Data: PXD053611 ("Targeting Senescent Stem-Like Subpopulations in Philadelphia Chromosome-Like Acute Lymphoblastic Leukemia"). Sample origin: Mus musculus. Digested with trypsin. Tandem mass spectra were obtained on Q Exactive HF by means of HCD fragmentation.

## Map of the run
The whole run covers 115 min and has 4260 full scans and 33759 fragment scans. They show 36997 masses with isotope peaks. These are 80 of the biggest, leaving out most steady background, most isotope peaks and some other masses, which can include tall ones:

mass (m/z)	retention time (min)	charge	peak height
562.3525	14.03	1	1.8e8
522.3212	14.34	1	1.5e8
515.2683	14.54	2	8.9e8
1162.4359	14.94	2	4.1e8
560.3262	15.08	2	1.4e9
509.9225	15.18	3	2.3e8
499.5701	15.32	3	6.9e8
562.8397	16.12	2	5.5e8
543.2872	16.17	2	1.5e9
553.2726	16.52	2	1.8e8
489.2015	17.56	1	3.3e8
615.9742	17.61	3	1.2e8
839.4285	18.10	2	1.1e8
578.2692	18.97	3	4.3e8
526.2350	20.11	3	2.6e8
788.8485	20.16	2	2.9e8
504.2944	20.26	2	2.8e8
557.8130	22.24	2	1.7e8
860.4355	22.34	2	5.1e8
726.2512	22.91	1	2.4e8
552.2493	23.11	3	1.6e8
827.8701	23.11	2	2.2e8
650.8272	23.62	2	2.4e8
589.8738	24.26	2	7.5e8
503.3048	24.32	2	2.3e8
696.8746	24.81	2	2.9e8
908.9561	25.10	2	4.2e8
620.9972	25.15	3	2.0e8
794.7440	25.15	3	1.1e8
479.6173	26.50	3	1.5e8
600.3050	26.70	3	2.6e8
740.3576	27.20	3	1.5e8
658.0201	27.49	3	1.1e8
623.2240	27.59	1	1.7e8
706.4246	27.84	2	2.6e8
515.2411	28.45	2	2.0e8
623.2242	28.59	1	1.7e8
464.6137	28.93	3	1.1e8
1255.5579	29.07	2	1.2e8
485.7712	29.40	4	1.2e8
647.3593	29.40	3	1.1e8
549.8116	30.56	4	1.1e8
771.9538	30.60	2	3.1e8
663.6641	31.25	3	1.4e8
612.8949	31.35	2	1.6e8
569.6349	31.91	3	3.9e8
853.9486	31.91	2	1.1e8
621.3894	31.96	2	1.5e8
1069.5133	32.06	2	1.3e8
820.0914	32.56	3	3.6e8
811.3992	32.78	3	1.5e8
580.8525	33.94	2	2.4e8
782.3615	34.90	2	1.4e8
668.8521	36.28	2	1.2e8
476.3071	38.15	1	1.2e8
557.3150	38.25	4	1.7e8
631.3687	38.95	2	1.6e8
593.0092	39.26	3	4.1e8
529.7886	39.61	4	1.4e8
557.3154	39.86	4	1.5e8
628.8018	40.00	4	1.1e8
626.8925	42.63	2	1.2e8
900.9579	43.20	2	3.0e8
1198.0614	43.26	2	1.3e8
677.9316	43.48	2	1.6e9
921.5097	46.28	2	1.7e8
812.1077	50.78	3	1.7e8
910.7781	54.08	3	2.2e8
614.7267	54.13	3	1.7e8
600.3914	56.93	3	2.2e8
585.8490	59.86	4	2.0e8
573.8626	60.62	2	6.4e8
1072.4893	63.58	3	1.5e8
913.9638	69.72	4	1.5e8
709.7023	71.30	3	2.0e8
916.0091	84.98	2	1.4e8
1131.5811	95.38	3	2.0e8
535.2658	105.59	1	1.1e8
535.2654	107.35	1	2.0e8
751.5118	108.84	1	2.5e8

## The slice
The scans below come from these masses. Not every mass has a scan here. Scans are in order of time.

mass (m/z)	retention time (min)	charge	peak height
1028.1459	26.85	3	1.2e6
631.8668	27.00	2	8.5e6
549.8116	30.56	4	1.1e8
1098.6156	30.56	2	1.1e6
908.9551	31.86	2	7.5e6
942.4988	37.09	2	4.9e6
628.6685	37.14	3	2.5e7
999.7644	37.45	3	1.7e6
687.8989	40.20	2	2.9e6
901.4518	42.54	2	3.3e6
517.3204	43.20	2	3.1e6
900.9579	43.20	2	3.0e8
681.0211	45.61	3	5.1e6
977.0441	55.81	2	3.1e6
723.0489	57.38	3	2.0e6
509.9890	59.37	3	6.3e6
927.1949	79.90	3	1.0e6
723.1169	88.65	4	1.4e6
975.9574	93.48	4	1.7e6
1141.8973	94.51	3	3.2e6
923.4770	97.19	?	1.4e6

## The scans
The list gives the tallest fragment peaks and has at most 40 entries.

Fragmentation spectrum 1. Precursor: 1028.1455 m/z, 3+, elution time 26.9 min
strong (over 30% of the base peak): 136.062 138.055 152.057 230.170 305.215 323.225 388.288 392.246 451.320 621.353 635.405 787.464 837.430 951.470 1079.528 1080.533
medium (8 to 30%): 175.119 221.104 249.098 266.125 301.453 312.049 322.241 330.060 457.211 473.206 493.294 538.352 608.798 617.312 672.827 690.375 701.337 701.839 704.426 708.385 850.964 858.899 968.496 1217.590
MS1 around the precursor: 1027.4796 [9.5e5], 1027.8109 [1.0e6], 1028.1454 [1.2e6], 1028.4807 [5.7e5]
Assignments: {"y1": 451.320, "y2": 538.352, "y3": 635.405, "b1": 392.246, "b2": 493.294, "b3": 621.353, "b4": 708.385, "b5": 837.430, "b6": 951.470, "b7": 1079.528, "b8^2": 608.798, "b9^2": 672.827, "b10^2": 701.337, "y4-H3PO4": 704.426, "b4-H2O": 690.375, "int(QH)": 266.125, "cleaved tag": 305.215, "b10^2 13C": 701.839, "b7 13C": 1080.533}
Putative peptide: (tmtpro)-STQSENQHQGAQDTSDLM(ox)S(ph)PSK(tmtpro) selected as M+2
Est. probability: 0.95
Could also be: nothing close

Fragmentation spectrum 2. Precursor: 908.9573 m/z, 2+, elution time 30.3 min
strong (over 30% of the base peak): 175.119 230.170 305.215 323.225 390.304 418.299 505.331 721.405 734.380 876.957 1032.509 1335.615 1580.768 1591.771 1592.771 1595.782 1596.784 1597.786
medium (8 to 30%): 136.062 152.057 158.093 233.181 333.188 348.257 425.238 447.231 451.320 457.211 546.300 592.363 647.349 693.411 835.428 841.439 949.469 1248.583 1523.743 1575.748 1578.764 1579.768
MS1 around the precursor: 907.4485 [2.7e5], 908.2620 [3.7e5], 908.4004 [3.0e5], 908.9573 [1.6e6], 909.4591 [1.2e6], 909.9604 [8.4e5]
Assignments: {"y1": 175.119, "y3": 333.188, "y4": 447.231, "y5": 546.300, "y6": 647.349, "y7": 734.380, "y8": 835.428, "y9": 949.469, "b1": 418.299, "b2": 505.331, "b3": 592.363, "b4": 721.405, "y1-NH3": 158.093, "y10-CH4SO": 1032.509, "y12-CH4SO": 1248.583, "y13-CH4SO": 1335.615, "a1": 390.304, "a4": 693.411, "precursor-CH4SO^2": 876.957, "cleaved tag": 305.215}
Putative peptide: (tmtpro)-LSSEM(ox)NTSTVNSAR
Est. probability: 0.99
Could also be: nothing close

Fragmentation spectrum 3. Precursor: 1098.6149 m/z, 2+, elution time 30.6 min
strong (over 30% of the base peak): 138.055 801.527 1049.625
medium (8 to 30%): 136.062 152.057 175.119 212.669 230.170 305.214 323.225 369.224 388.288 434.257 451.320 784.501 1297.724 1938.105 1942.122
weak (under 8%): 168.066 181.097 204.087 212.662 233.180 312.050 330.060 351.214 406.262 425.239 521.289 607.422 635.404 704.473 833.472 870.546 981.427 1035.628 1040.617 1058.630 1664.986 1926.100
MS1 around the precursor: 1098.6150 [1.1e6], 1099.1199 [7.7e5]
Assignments: {"y1": 451.320, "y2": 607.422, "y3": 704.473, "y4": 801.527, "b1": 434.257, "b2": 521.289, "y4-NH3": 784.501, "y5-H3PO4": 870.546, "y10-H3PO4": 1664.986, "b7-H3PO4": 1297.724, "a1": 406.262, "precursor-H3PO4^2": 1049.625, "int(PPR)": 351.214, "cleaved tag": 305.214}
Putative peptide: (tmtpro)-ESTSSK(tmtpro)S(ph)PPRK(tmtpro)
Est. probability: 0.95
Could also be: nothing close

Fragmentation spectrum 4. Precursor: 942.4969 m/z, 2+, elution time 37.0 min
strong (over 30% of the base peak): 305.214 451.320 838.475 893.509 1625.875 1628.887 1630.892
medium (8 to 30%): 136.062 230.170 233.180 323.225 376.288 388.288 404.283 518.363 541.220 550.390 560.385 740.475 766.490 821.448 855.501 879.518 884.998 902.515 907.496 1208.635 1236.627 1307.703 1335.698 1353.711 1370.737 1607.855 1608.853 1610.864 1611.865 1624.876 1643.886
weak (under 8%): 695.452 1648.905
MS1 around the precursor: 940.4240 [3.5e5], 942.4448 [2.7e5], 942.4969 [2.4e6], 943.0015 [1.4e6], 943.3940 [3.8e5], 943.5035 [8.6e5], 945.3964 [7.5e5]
Assignments: {"y1": 451.320, "y2": 550.390, "y5": 879.518, "b1": 404.283, "b2": 560.385, "b4": 838.475, "b4-NH3": 821.448, "b5-H3PO4": 907.496, "b8-H3PO4": 1236.627, "b9-H3PO4": 1335.698, "a1": 376.288, "a3": 695.452, "precursor-H3PO4^2": 893.509, "cleaved tag": 305.214}
Putative peptide: (tmtpro)-VRYDS(ph)SNQVK(tmtpro)
Est. probability: 0.95
Could also be: nothing close

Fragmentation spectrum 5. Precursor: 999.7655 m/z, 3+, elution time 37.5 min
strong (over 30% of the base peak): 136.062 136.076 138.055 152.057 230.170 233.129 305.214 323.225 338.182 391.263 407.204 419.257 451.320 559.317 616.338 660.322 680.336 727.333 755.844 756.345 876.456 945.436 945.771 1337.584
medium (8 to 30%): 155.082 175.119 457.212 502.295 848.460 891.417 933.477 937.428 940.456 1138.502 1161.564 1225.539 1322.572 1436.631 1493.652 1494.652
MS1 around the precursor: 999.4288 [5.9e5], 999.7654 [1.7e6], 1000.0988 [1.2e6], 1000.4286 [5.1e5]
Assignments: {"y2": 338.182, "b1": 419.257, "b4": 680.336, "b6": 940.456, "y3-H3PO4": 407.204, "y16-H3PO4^2": 727.333, "y17-H3PO4^2": 755.844, "y25-H3PO4^2": 1138.502, "b2-CH4SO": 502.295, "b3-CH4SO": 559.317, "b4-CH4SO": 616.338, "b6-CH4SO": 876.456, "b7-CH4SO": 933.477, "b10-CH4SO": 1161.564, "a1": 391.263, "imm. Y": 136.076, "cleaved tag": 305.214, "y17-H3PO4^2 13C": 756.345}
Putative peptide: (tmtpro)-NM(ox)GGPYGGGNYGPGGSGGSGGYGGRS(ph)RY selected as M+1
Est. probability: 0.85
Could also be: anything else, probability 0.15

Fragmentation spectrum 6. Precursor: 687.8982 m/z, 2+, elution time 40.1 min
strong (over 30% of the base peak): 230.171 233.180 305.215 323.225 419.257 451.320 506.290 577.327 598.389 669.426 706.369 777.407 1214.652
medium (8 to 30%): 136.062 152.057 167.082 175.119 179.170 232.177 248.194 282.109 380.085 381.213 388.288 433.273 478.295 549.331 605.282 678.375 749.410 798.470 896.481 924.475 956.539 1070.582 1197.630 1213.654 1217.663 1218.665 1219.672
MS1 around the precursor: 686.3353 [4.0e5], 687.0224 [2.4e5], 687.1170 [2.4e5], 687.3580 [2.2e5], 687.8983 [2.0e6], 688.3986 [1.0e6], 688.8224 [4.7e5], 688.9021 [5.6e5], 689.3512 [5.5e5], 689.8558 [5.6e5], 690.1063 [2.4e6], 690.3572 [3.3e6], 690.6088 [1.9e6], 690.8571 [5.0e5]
Assignments: {"y1": 451.320, "y2": 598.389, "y3": 669.426, "y4": 798.470, "y6": 956.539, "b1": 419.257, "b2": 506.290, "b3": 577.327, "b4": 706.369, "b5": 777.407, "b6": 924.475, "a2": 478.295, "a3": 549.331, "a4": 678.375, "a5": 749.410, "a6": 896.481, "cleaved tag": 305.215}
Putative peptide: (tmtpro)-NSAEAFK(tmtpro)
Est. probability: 0.99
Could also be: nothing close

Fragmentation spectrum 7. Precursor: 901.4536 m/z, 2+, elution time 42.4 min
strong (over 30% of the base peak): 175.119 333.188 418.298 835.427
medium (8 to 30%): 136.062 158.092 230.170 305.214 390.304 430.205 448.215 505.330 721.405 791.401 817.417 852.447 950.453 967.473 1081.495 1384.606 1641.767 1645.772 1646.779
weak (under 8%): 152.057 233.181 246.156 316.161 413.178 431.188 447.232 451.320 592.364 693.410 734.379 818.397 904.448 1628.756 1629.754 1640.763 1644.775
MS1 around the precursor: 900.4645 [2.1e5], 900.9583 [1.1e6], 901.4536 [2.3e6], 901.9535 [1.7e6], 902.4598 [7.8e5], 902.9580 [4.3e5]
Against scan 2, this peptide measures about 15.01 Da lighter. Recurring here: scan 2's b2, b3, b4, y1, y3, y4, y7 and y8.
Assignments: {"y1": 175.119, "y2": 246.156, "y3": 333.188, "y4": 447.232, "y7": 734.379, "y8": 835.427, "y9": 950.453, "y10": 1081.495, "y13": 1384.606, "b1": 418.298, "b2": 505.330, "b3": 592.364, "b4": 721.405, "b5": 852.447, "b6": 967.473, "y1-NH3": 158.092, "y3-NH3": 316.161, "y4-NH3": 430.205, "y8-H2O": 817.417, "y8-NH3": 818.397, "a1": 390.304, "a4": 693.410, "cleaved tag": 305.214}
Putative peptide: (tmtpro)-LSSEMN(deam)TSTVNSAR
Est. probability: 0.99
Could also be: nothing close

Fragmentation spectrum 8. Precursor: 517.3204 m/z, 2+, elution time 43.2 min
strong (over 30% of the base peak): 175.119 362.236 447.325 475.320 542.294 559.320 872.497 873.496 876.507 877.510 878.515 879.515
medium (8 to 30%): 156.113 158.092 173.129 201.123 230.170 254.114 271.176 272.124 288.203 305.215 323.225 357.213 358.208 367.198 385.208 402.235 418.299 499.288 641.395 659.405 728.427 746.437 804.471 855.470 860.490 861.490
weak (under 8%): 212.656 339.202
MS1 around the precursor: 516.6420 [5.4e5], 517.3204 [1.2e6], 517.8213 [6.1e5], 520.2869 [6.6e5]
Assignments: {"y1": 175.119, "y2": 288.203, "y5": 559.320, "b1": 362.236, "b2": 475.320, "b4": 659.405, "b5": 746.437, "y1-NH3": 158.092, "y2-NH3": 271.176, "y3-NH3": 358.208, "y5-NH3": 542.294, "b4-H2O": 641.395, "b5-H2O": 728.427, "a2": 447.325, "int(SL-CO)": 173.129, "int(SL)": 201.123, "int(PSS-H2O)": 254.114, "int(PSS)": 272.124, "int(IPSS)": 385.208, "cleaved tag": 305.215}
Putative peptide: (tmtpro)-GIPSSLR
Est. probability: 0.98
Could also be: nothing close

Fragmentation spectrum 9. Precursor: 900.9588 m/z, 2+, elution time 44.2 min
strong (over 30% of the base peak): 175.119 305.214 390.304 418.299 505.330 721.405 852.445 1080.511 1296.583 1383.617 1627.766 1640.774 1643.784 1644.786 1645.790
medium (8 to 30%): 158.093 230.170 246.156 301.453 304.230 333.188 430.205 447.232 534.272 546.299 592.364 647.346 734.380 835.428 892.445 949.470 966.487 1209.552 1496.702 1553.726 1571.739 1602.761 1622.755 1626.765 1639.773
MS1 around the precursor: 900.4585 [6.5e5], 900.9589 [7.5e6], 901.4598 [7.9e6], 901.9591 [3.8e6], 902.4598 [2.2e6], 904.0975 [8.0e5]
Against scan 7, the neutral mass is about 0.99 Da lighter. The peaks in common include that scan's b4, b5, y1, y2, y3, y4, y7 and y8. Moved by the same mass: that scan's b6 to 966.487, y9 to 949.470, y10 to 1080.511, y13 to 1383.617.
Assignments: {"y1": 175.119, "y2": 246.156, "y3": 333.188, "y4": 447.232, "y5": 546.299, "y6": 647.346, "y7": 734.380, "y8": 835.428, "y9": 949.470, "y10": 1080.511, "y11": 1209.552, "y12": 1296.583, "y13": 1383.617, "b1": 418.299, "b2": 505.330, "b3": 592.364, "b4": 721.405, "b5": 852.445, "b6": 966.487, "y1-NH3": 158.093, "y4-NH3": 430.205, "a1": 390.304, "precursor-NH3^2": 892.445, "cleaved tag": 305.214}
Putative peptide: (tmtpro)-LSSEMNTSTVNSAR
Est. probability: 0.99
Could also be: nothing close

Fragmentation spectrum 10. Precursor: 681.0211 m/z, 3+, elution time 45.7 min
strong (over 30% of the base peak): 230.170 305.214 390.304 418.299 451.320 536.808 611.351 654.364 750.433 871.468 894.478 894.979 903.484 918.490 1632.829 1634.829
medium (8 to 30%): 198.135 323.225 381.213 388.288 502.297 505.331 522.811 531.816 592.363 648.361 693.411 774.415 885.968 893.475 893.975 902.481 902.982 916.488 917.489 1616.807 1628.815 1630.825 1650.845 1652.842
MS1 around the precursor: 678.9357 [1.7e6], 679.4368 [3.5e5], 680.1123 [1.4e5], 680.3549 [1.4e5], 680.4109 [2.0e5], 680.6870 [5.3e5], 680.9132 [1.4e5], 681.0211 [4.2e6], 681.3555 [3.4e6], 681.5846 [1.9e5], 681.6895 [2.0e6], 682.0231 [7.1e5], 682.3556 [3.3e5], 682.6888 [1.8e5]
Assignments: {"y1": 451.320, "y2": 611.351, "y3": 774.415, "y4": 871.468, "b1": 418.299, "b2": 505.331, "b3": 592.363, "b4": 693.411, "b5": 750.433, "b7^2": 502.297, "b8-H3PO4^2": 536.808, "a1": 390.304, "precursor-H3PO4^3": 648.361, "cleaved tag": 305.214}
Putative peptide: (tmtpro)-LSSTGPRS(ph)PYC(cam)K(tmtpro)
Est. probability: 0.99
Could also be: nothing close

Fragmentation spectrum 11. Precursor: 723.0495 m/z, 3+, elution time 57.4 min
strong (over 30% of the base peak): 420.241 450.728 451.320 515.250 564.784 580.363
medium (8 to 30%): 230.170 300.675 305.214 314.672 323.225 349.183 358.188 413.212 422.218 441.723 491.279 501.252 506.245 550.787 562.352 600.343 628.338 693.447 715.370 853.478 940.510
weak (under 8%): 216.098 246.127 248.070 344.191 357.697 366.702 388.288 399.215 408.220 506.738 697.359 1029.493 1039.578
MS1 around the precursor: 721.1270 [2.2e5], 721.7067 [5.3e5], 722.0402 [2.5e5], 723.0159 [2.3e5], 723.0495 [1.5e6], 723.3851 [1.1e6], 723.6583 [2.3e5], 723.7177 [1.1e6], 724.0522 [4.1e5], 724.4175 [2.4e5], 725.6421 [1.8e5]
Assignments: {"y1": 451.320, "y2": 580.363, "y3": 693.447, "y4": 853.478, "y5": 940.510, "y6": 1039.578, "b1": 420.241, "b2": 491.279, "b3": 628.338, "b3^2": 314.672, "b4": 715.370, "b4^2": 358.188, "b5^2": 422.218, "b6^2": 450.728, "b7": 1029.493, "b7^2": 515.250, "b8^2": 564.784, "y2-H2O": 562.352, "b4-H2O": 697.359, "b4-H2O^2": 349.183, "b5-H2O^2": 413.212, "b6-H2O^2": 441.723, "b7-H2O^2": 506.245, "b7-NH3^2": 506.738, "a3": 600.343, "int(SQ)": 216.098, "int(SC(cam))": 248.070, "cleaved tag": 305.214}
Putative peptide: (tmtpro)-DAHSQGEVVSC(cam)LEK(tmtpro)
Est. probability: 0.99
Could also be: nothing close

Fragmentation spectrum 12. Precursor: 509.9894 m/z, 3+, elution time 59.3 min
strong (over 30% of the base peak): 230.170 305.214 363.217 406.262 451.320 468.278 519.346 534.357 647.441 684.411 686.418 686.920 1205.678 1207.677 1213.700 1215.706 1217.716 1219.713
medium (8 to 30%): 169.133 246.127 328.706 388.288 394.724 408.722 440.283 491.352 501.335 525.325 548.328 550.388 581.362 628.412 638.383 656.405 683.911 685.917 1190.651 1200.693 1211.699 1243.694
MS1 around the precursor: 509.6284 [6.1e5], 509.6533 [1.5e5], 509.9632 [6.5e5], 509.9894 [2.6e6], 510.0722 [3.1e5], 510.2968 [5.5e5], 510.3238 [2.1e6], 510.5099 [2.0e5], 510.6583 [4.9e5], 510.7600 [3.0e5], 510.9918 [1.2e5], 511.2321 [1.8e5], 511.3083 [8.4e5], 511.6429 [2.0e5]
Assignments: {"y1": 451.320, "y2": 550.388, "y3": 647.441, "b1": 468.278, "b2": 581.362, "b3": 638.383, "a1": 440.283, "cleaved tag": 305.214}
Putative peptide: (tmtpro)-YLGSRPVK(tmtpro)
Est. probability: 0.99
Could also be: nothing close

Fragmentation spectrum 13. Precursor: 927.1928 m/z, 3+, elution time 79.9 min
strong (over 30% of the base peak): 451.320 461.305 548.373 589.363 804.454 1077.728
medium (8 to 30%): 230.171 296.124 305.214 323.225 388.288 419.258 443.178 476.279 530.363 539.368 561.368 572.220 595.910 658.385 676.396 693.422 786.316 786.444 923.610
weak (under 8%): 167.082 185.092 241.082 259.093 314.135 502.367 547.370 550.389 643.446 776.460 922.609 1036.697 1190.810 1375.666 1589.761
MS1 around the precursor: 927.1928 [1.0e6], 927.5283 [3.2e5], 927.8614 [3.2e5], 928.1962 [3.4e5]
Assignments: {"y1": 451.320, "y2": 548.373, "y4": 1077.728, "y4^2": 539.368, "y5": 1190.810, "y5^2": 595.910, "b1": 419.258, "b2": 476.279, "b3": 589.363, "b4": 676.396, "b5": 804.454, "b10": 1375.666, "b12": 1589.761, "y2-H2O": 530.363, "b4-H2O": 658.385, "b5-H2O": 786.444, "a3": 561.368, "a5": 776.460, "int(PS-H2O)": 167.082, "int(PS)": 185.092, "int(EE-H2O)": 241.082, "int(EE)": 259.093, "int(PSE-H2O)": 296.124, "int(PSE)": 314.135, "int(PSEE)": 443.178, "int(PSEEE)": 572.220, "int(IPK(tmtpro))": 643.446, "cleaved tag": 305.214}
Putative peptide: (tmtpro)-NGLSQPSEEEVDIPK(tmtpro)PK(tmtpro)
Est. probability: 0.99
Could also be: nothing close

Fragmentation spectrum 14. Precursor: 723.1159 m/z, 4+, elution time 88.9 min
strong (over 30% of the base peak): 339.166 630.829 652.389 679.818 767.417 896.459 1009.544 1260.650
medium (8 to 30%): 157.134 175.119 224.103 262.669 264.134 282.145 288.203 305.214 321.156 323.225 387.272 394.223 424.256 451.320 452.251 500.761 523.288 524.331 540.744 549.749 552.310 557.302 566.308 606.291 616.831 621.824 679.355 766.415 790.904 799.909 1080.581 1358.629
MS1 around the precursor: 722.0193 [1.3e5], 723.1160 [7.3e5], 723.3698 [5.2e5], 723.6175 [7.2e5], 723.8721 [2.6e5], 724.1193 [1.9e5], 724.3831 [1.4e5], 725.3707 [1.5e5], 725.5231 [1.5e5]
Assignments: {"y1": 175.119, "y2": 288.203, "y3": 387.272, "y4": 524.331, "y4^2": 262.669, "y6": 652.389, "y7": 767.417, "y8": 896.459, "y9": 1009.544, "y10": 1080.581, "y15^2": 766.415, "b9": 1358.629, "b9^2": 679.818, "b4-H3PO4^2": 394.223, "b7-H2O^2": 549.749, "b8-H3PO4^2": 566.308, "b8-H2O^2": 606.291, "b9-H3PO4": 1260.650, "b9-H3PO4^2": 630.829, "b10-H3PO4^2": 679.355, "b13-H3PO4^2": 799.909, "int(PPS-H2O)": 264.134, "int(PPS)": 282.145, "int(PPSG)": 339.166, "int(PPSGL)": 452.251, "int(PPSGLA)": 523.288, "cleaved tag": 305.214}
Putative peptide: (tmtpro)-RQES(ph)GSSLEPPSGLALEDGAHVLR
Est. probability: 0.80
Could also be: (tmtpro)-RQESGSS(ph)LEPPSGLALEDGAHVLR, probability 0.10; (tmtpro)-RQESGS(ph)SLEPPSGLALEDGAHVLR, probability 0.10
The doubt is over which residue is modified.

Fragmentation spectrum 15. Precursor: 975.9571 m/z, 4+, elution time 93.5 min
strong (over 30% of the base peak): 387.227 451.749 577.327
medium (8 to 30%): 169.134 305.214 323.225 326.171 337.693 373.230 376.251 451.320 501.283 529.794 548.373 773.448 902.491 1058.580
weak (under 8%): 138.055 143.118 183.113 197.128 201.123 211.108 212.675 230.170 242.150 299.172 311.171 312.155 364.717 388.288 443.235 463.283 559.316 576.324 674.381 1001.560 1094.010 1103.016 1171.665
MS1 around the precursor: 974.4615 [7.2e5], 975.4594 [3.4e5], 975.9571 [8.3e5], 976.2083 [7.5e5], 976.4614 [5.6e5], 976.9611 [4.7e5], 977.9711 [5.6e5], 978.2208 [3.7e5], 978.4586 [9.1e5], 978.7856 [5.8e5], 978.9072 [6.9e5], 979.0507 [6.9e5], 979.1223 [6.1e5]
Assignments: {"y1": 451.320, "y2": 548.373, "b1": 376.251, "b2": 463.283, "b3": 577.327, "b4": 674.381, "b5": 773.448, "b6": 902.491, "b7": 1001.560, "b8": 1058.580, "b9": 1171.665, "b3-H2O": 559.316, "int(PV-CO)": 169.134, "int(PV)": 197.128, "int(IQ)": 242.150, "int(GIQ)": 299.172, "int(NPV)": 311.171, "int(PVE)": 326.171, "cleaved tag": 305.214}
Putative peptide: (tmtpro)-ASNPVEVGIQVT(ph)PEDDDC(cam)LS(ph)TSSRGIC(cam)PK(tmtpro) selected as M+1
Est. probability: 0.20
Could also be: (tmtpro)-ASNPVEVGIQVT(ph)PEDDDC(cam)LSTSS(ph)RGIC(cam)PK(tmtpro) selected as M+1, probability 0.15; (tmtpro)-ASNPVEVGIQVT(ph)PEDDDC(cam)LSTS(ph)SRGIC(cam)PK(tmtpro) selected as M+1, probability 0.15; (tmtpro)-ASNPVEVGIQVT(ph)PEDDDC(cam)LST(ph)SSRGIC(cam)PK(tmtpro) selected as M+1, probability 0.10; anything else, probability 0.40
The doubt is over which residue is modified.

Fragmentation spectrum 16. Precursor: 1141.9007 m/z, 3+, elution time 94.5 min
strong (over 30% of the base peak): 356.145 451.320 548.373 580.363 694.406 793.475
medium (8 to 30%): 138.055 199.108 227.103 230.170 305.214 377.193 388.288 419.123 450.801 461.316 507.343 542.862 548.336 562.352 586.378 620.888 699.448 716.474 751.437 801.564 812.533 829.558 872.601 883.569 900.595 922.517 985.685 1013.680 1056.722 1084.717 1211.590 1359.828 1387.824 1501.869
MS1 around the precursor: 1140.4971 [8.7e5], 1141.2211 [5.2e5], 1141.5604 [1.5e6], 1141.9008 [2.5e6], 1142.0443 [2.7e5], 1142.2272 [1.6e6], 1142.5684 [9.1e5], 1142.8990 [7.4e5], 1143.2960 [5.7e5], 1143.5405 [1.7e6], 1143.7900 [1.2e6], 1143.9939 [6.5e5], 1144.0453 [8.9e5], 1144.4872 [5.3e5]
Assignments: {"y1": 451.320, "y2": 580.363, "y3": 694.406, "y4": 793.475, "y5": 922.517, "y7": 1211.590, "b1": 461.316, "b4": 716.474, "b5": 829.558, "b6": 900.595, "b6^2": 450.801, "b7": 1013.680, "b7^2": 507.343, "b8": 1084.717, "b8^2": 542.862, "b9^2": 586.378, "b11": 1387.824, "b12": 1501.869, "b12^2": 751.437, "y2-H2O": 562.352, "b4-NH3": 699.448, "b5-NH3": 812.533, "b6-NH3": 883.569, "b10-H2O^2": 620.888, "a5": 801.564, "a6": 872.601, "a7": 985.685, "a8": 1056.722, "a11": 1359.828, "int(PE-CO)": 199.108, "int(PE)": 227.103, "int(PEE)": 356.145, "int(EEC(cam))": 419.123, "cleaved tag": 305.214}
Putative peptide: (tmtpro)-RLAALALASSENSST(ph)PEEC(cam)EEVNEK(tmtpro) selected as M+1
Est. probability: 0.55
Could also be: (tmtpro)-RLAALALASSENSS(ph)TPEEC(cam)EEVNEK(tmtpro) selected as M+1, probability 0.30; (tmtpro)-RLAALALASSENS(ph)STPEEC(cam)EEVNEK(tmtpro) selected as M+1, probability 0.15
The doubt is over which residue is modified.

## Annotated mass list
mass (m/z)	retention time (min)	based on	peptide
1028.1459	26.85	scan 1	(tmtpro)-STQSENQHQGAQDTSDLM(ox)S(ph)PSK(tmtpro) selected as M+2
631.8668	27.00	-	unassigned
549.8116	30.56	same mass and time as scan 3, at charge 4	(tmtpro)-ESTSSK(tmtpro)S(ph)PPRK(tmtpro)
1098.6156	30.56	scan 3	(tmtpro)-ESTSSK(tmtpro)S(ph)PPRK(tmtpro)
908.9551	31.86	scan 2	(tmtpro)-LSSEM(ox)NTSTVNSAR
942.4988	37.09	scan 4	(tmtpro)-VRYDS(ph)SNQVK(tmtpro)
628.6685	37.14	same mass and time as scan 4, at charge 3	(tmtpro)-VRYDS(ph)SNQVK(tmtpro)
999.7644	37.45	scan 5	(tmtpro)-NM(ox)GGPYGGGNYGPGGSGGSGGYGGRS(ph)RY selected as M+1
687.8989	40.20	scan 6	(tmtpro)-NSAEAFK(tmtpro)
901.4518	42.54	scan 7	(tmtpro)-LSSEMN(deam)TSTVNSAR
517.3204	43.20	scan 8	(tmtpro)-GIPSSLR
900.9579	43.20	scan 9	(tmtpro)-LSSEMNTSTVNSAR
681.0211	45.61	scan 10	(tmtpro)-LSSTGPRS(ph)PYC(cam)K(tmtpro)
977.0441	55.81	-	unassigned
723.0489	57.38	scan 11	(tmtpro)-DAHSQGEVVSC(cam)LEK(tmtpro)
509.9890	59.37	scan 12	(tmtpro)-YLGSRPVK(tmtpro)
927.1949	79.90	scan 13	(tmtpro)-NGLSQPSEEEVDIPK(tmtpro)PK(tmtpro)
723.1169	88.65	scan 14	(tmtpro)-RQES(ph)GSSLEPPSGLALEDGAHVLR (site uncertain)
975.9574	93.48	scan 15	(tmtpro)-ASNPVEVGIQVT(ph)PEDDDC(cam)LS(ph)TSSRGIC(cam)PK(tmtpro) selected as M+1 (only a guess)
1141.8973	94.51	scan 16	(tmtpro)-RLAALALASSENSST(ph)PEEC(cam)EEVNEK(tmtpro) selected as M+1 (site uncertain)
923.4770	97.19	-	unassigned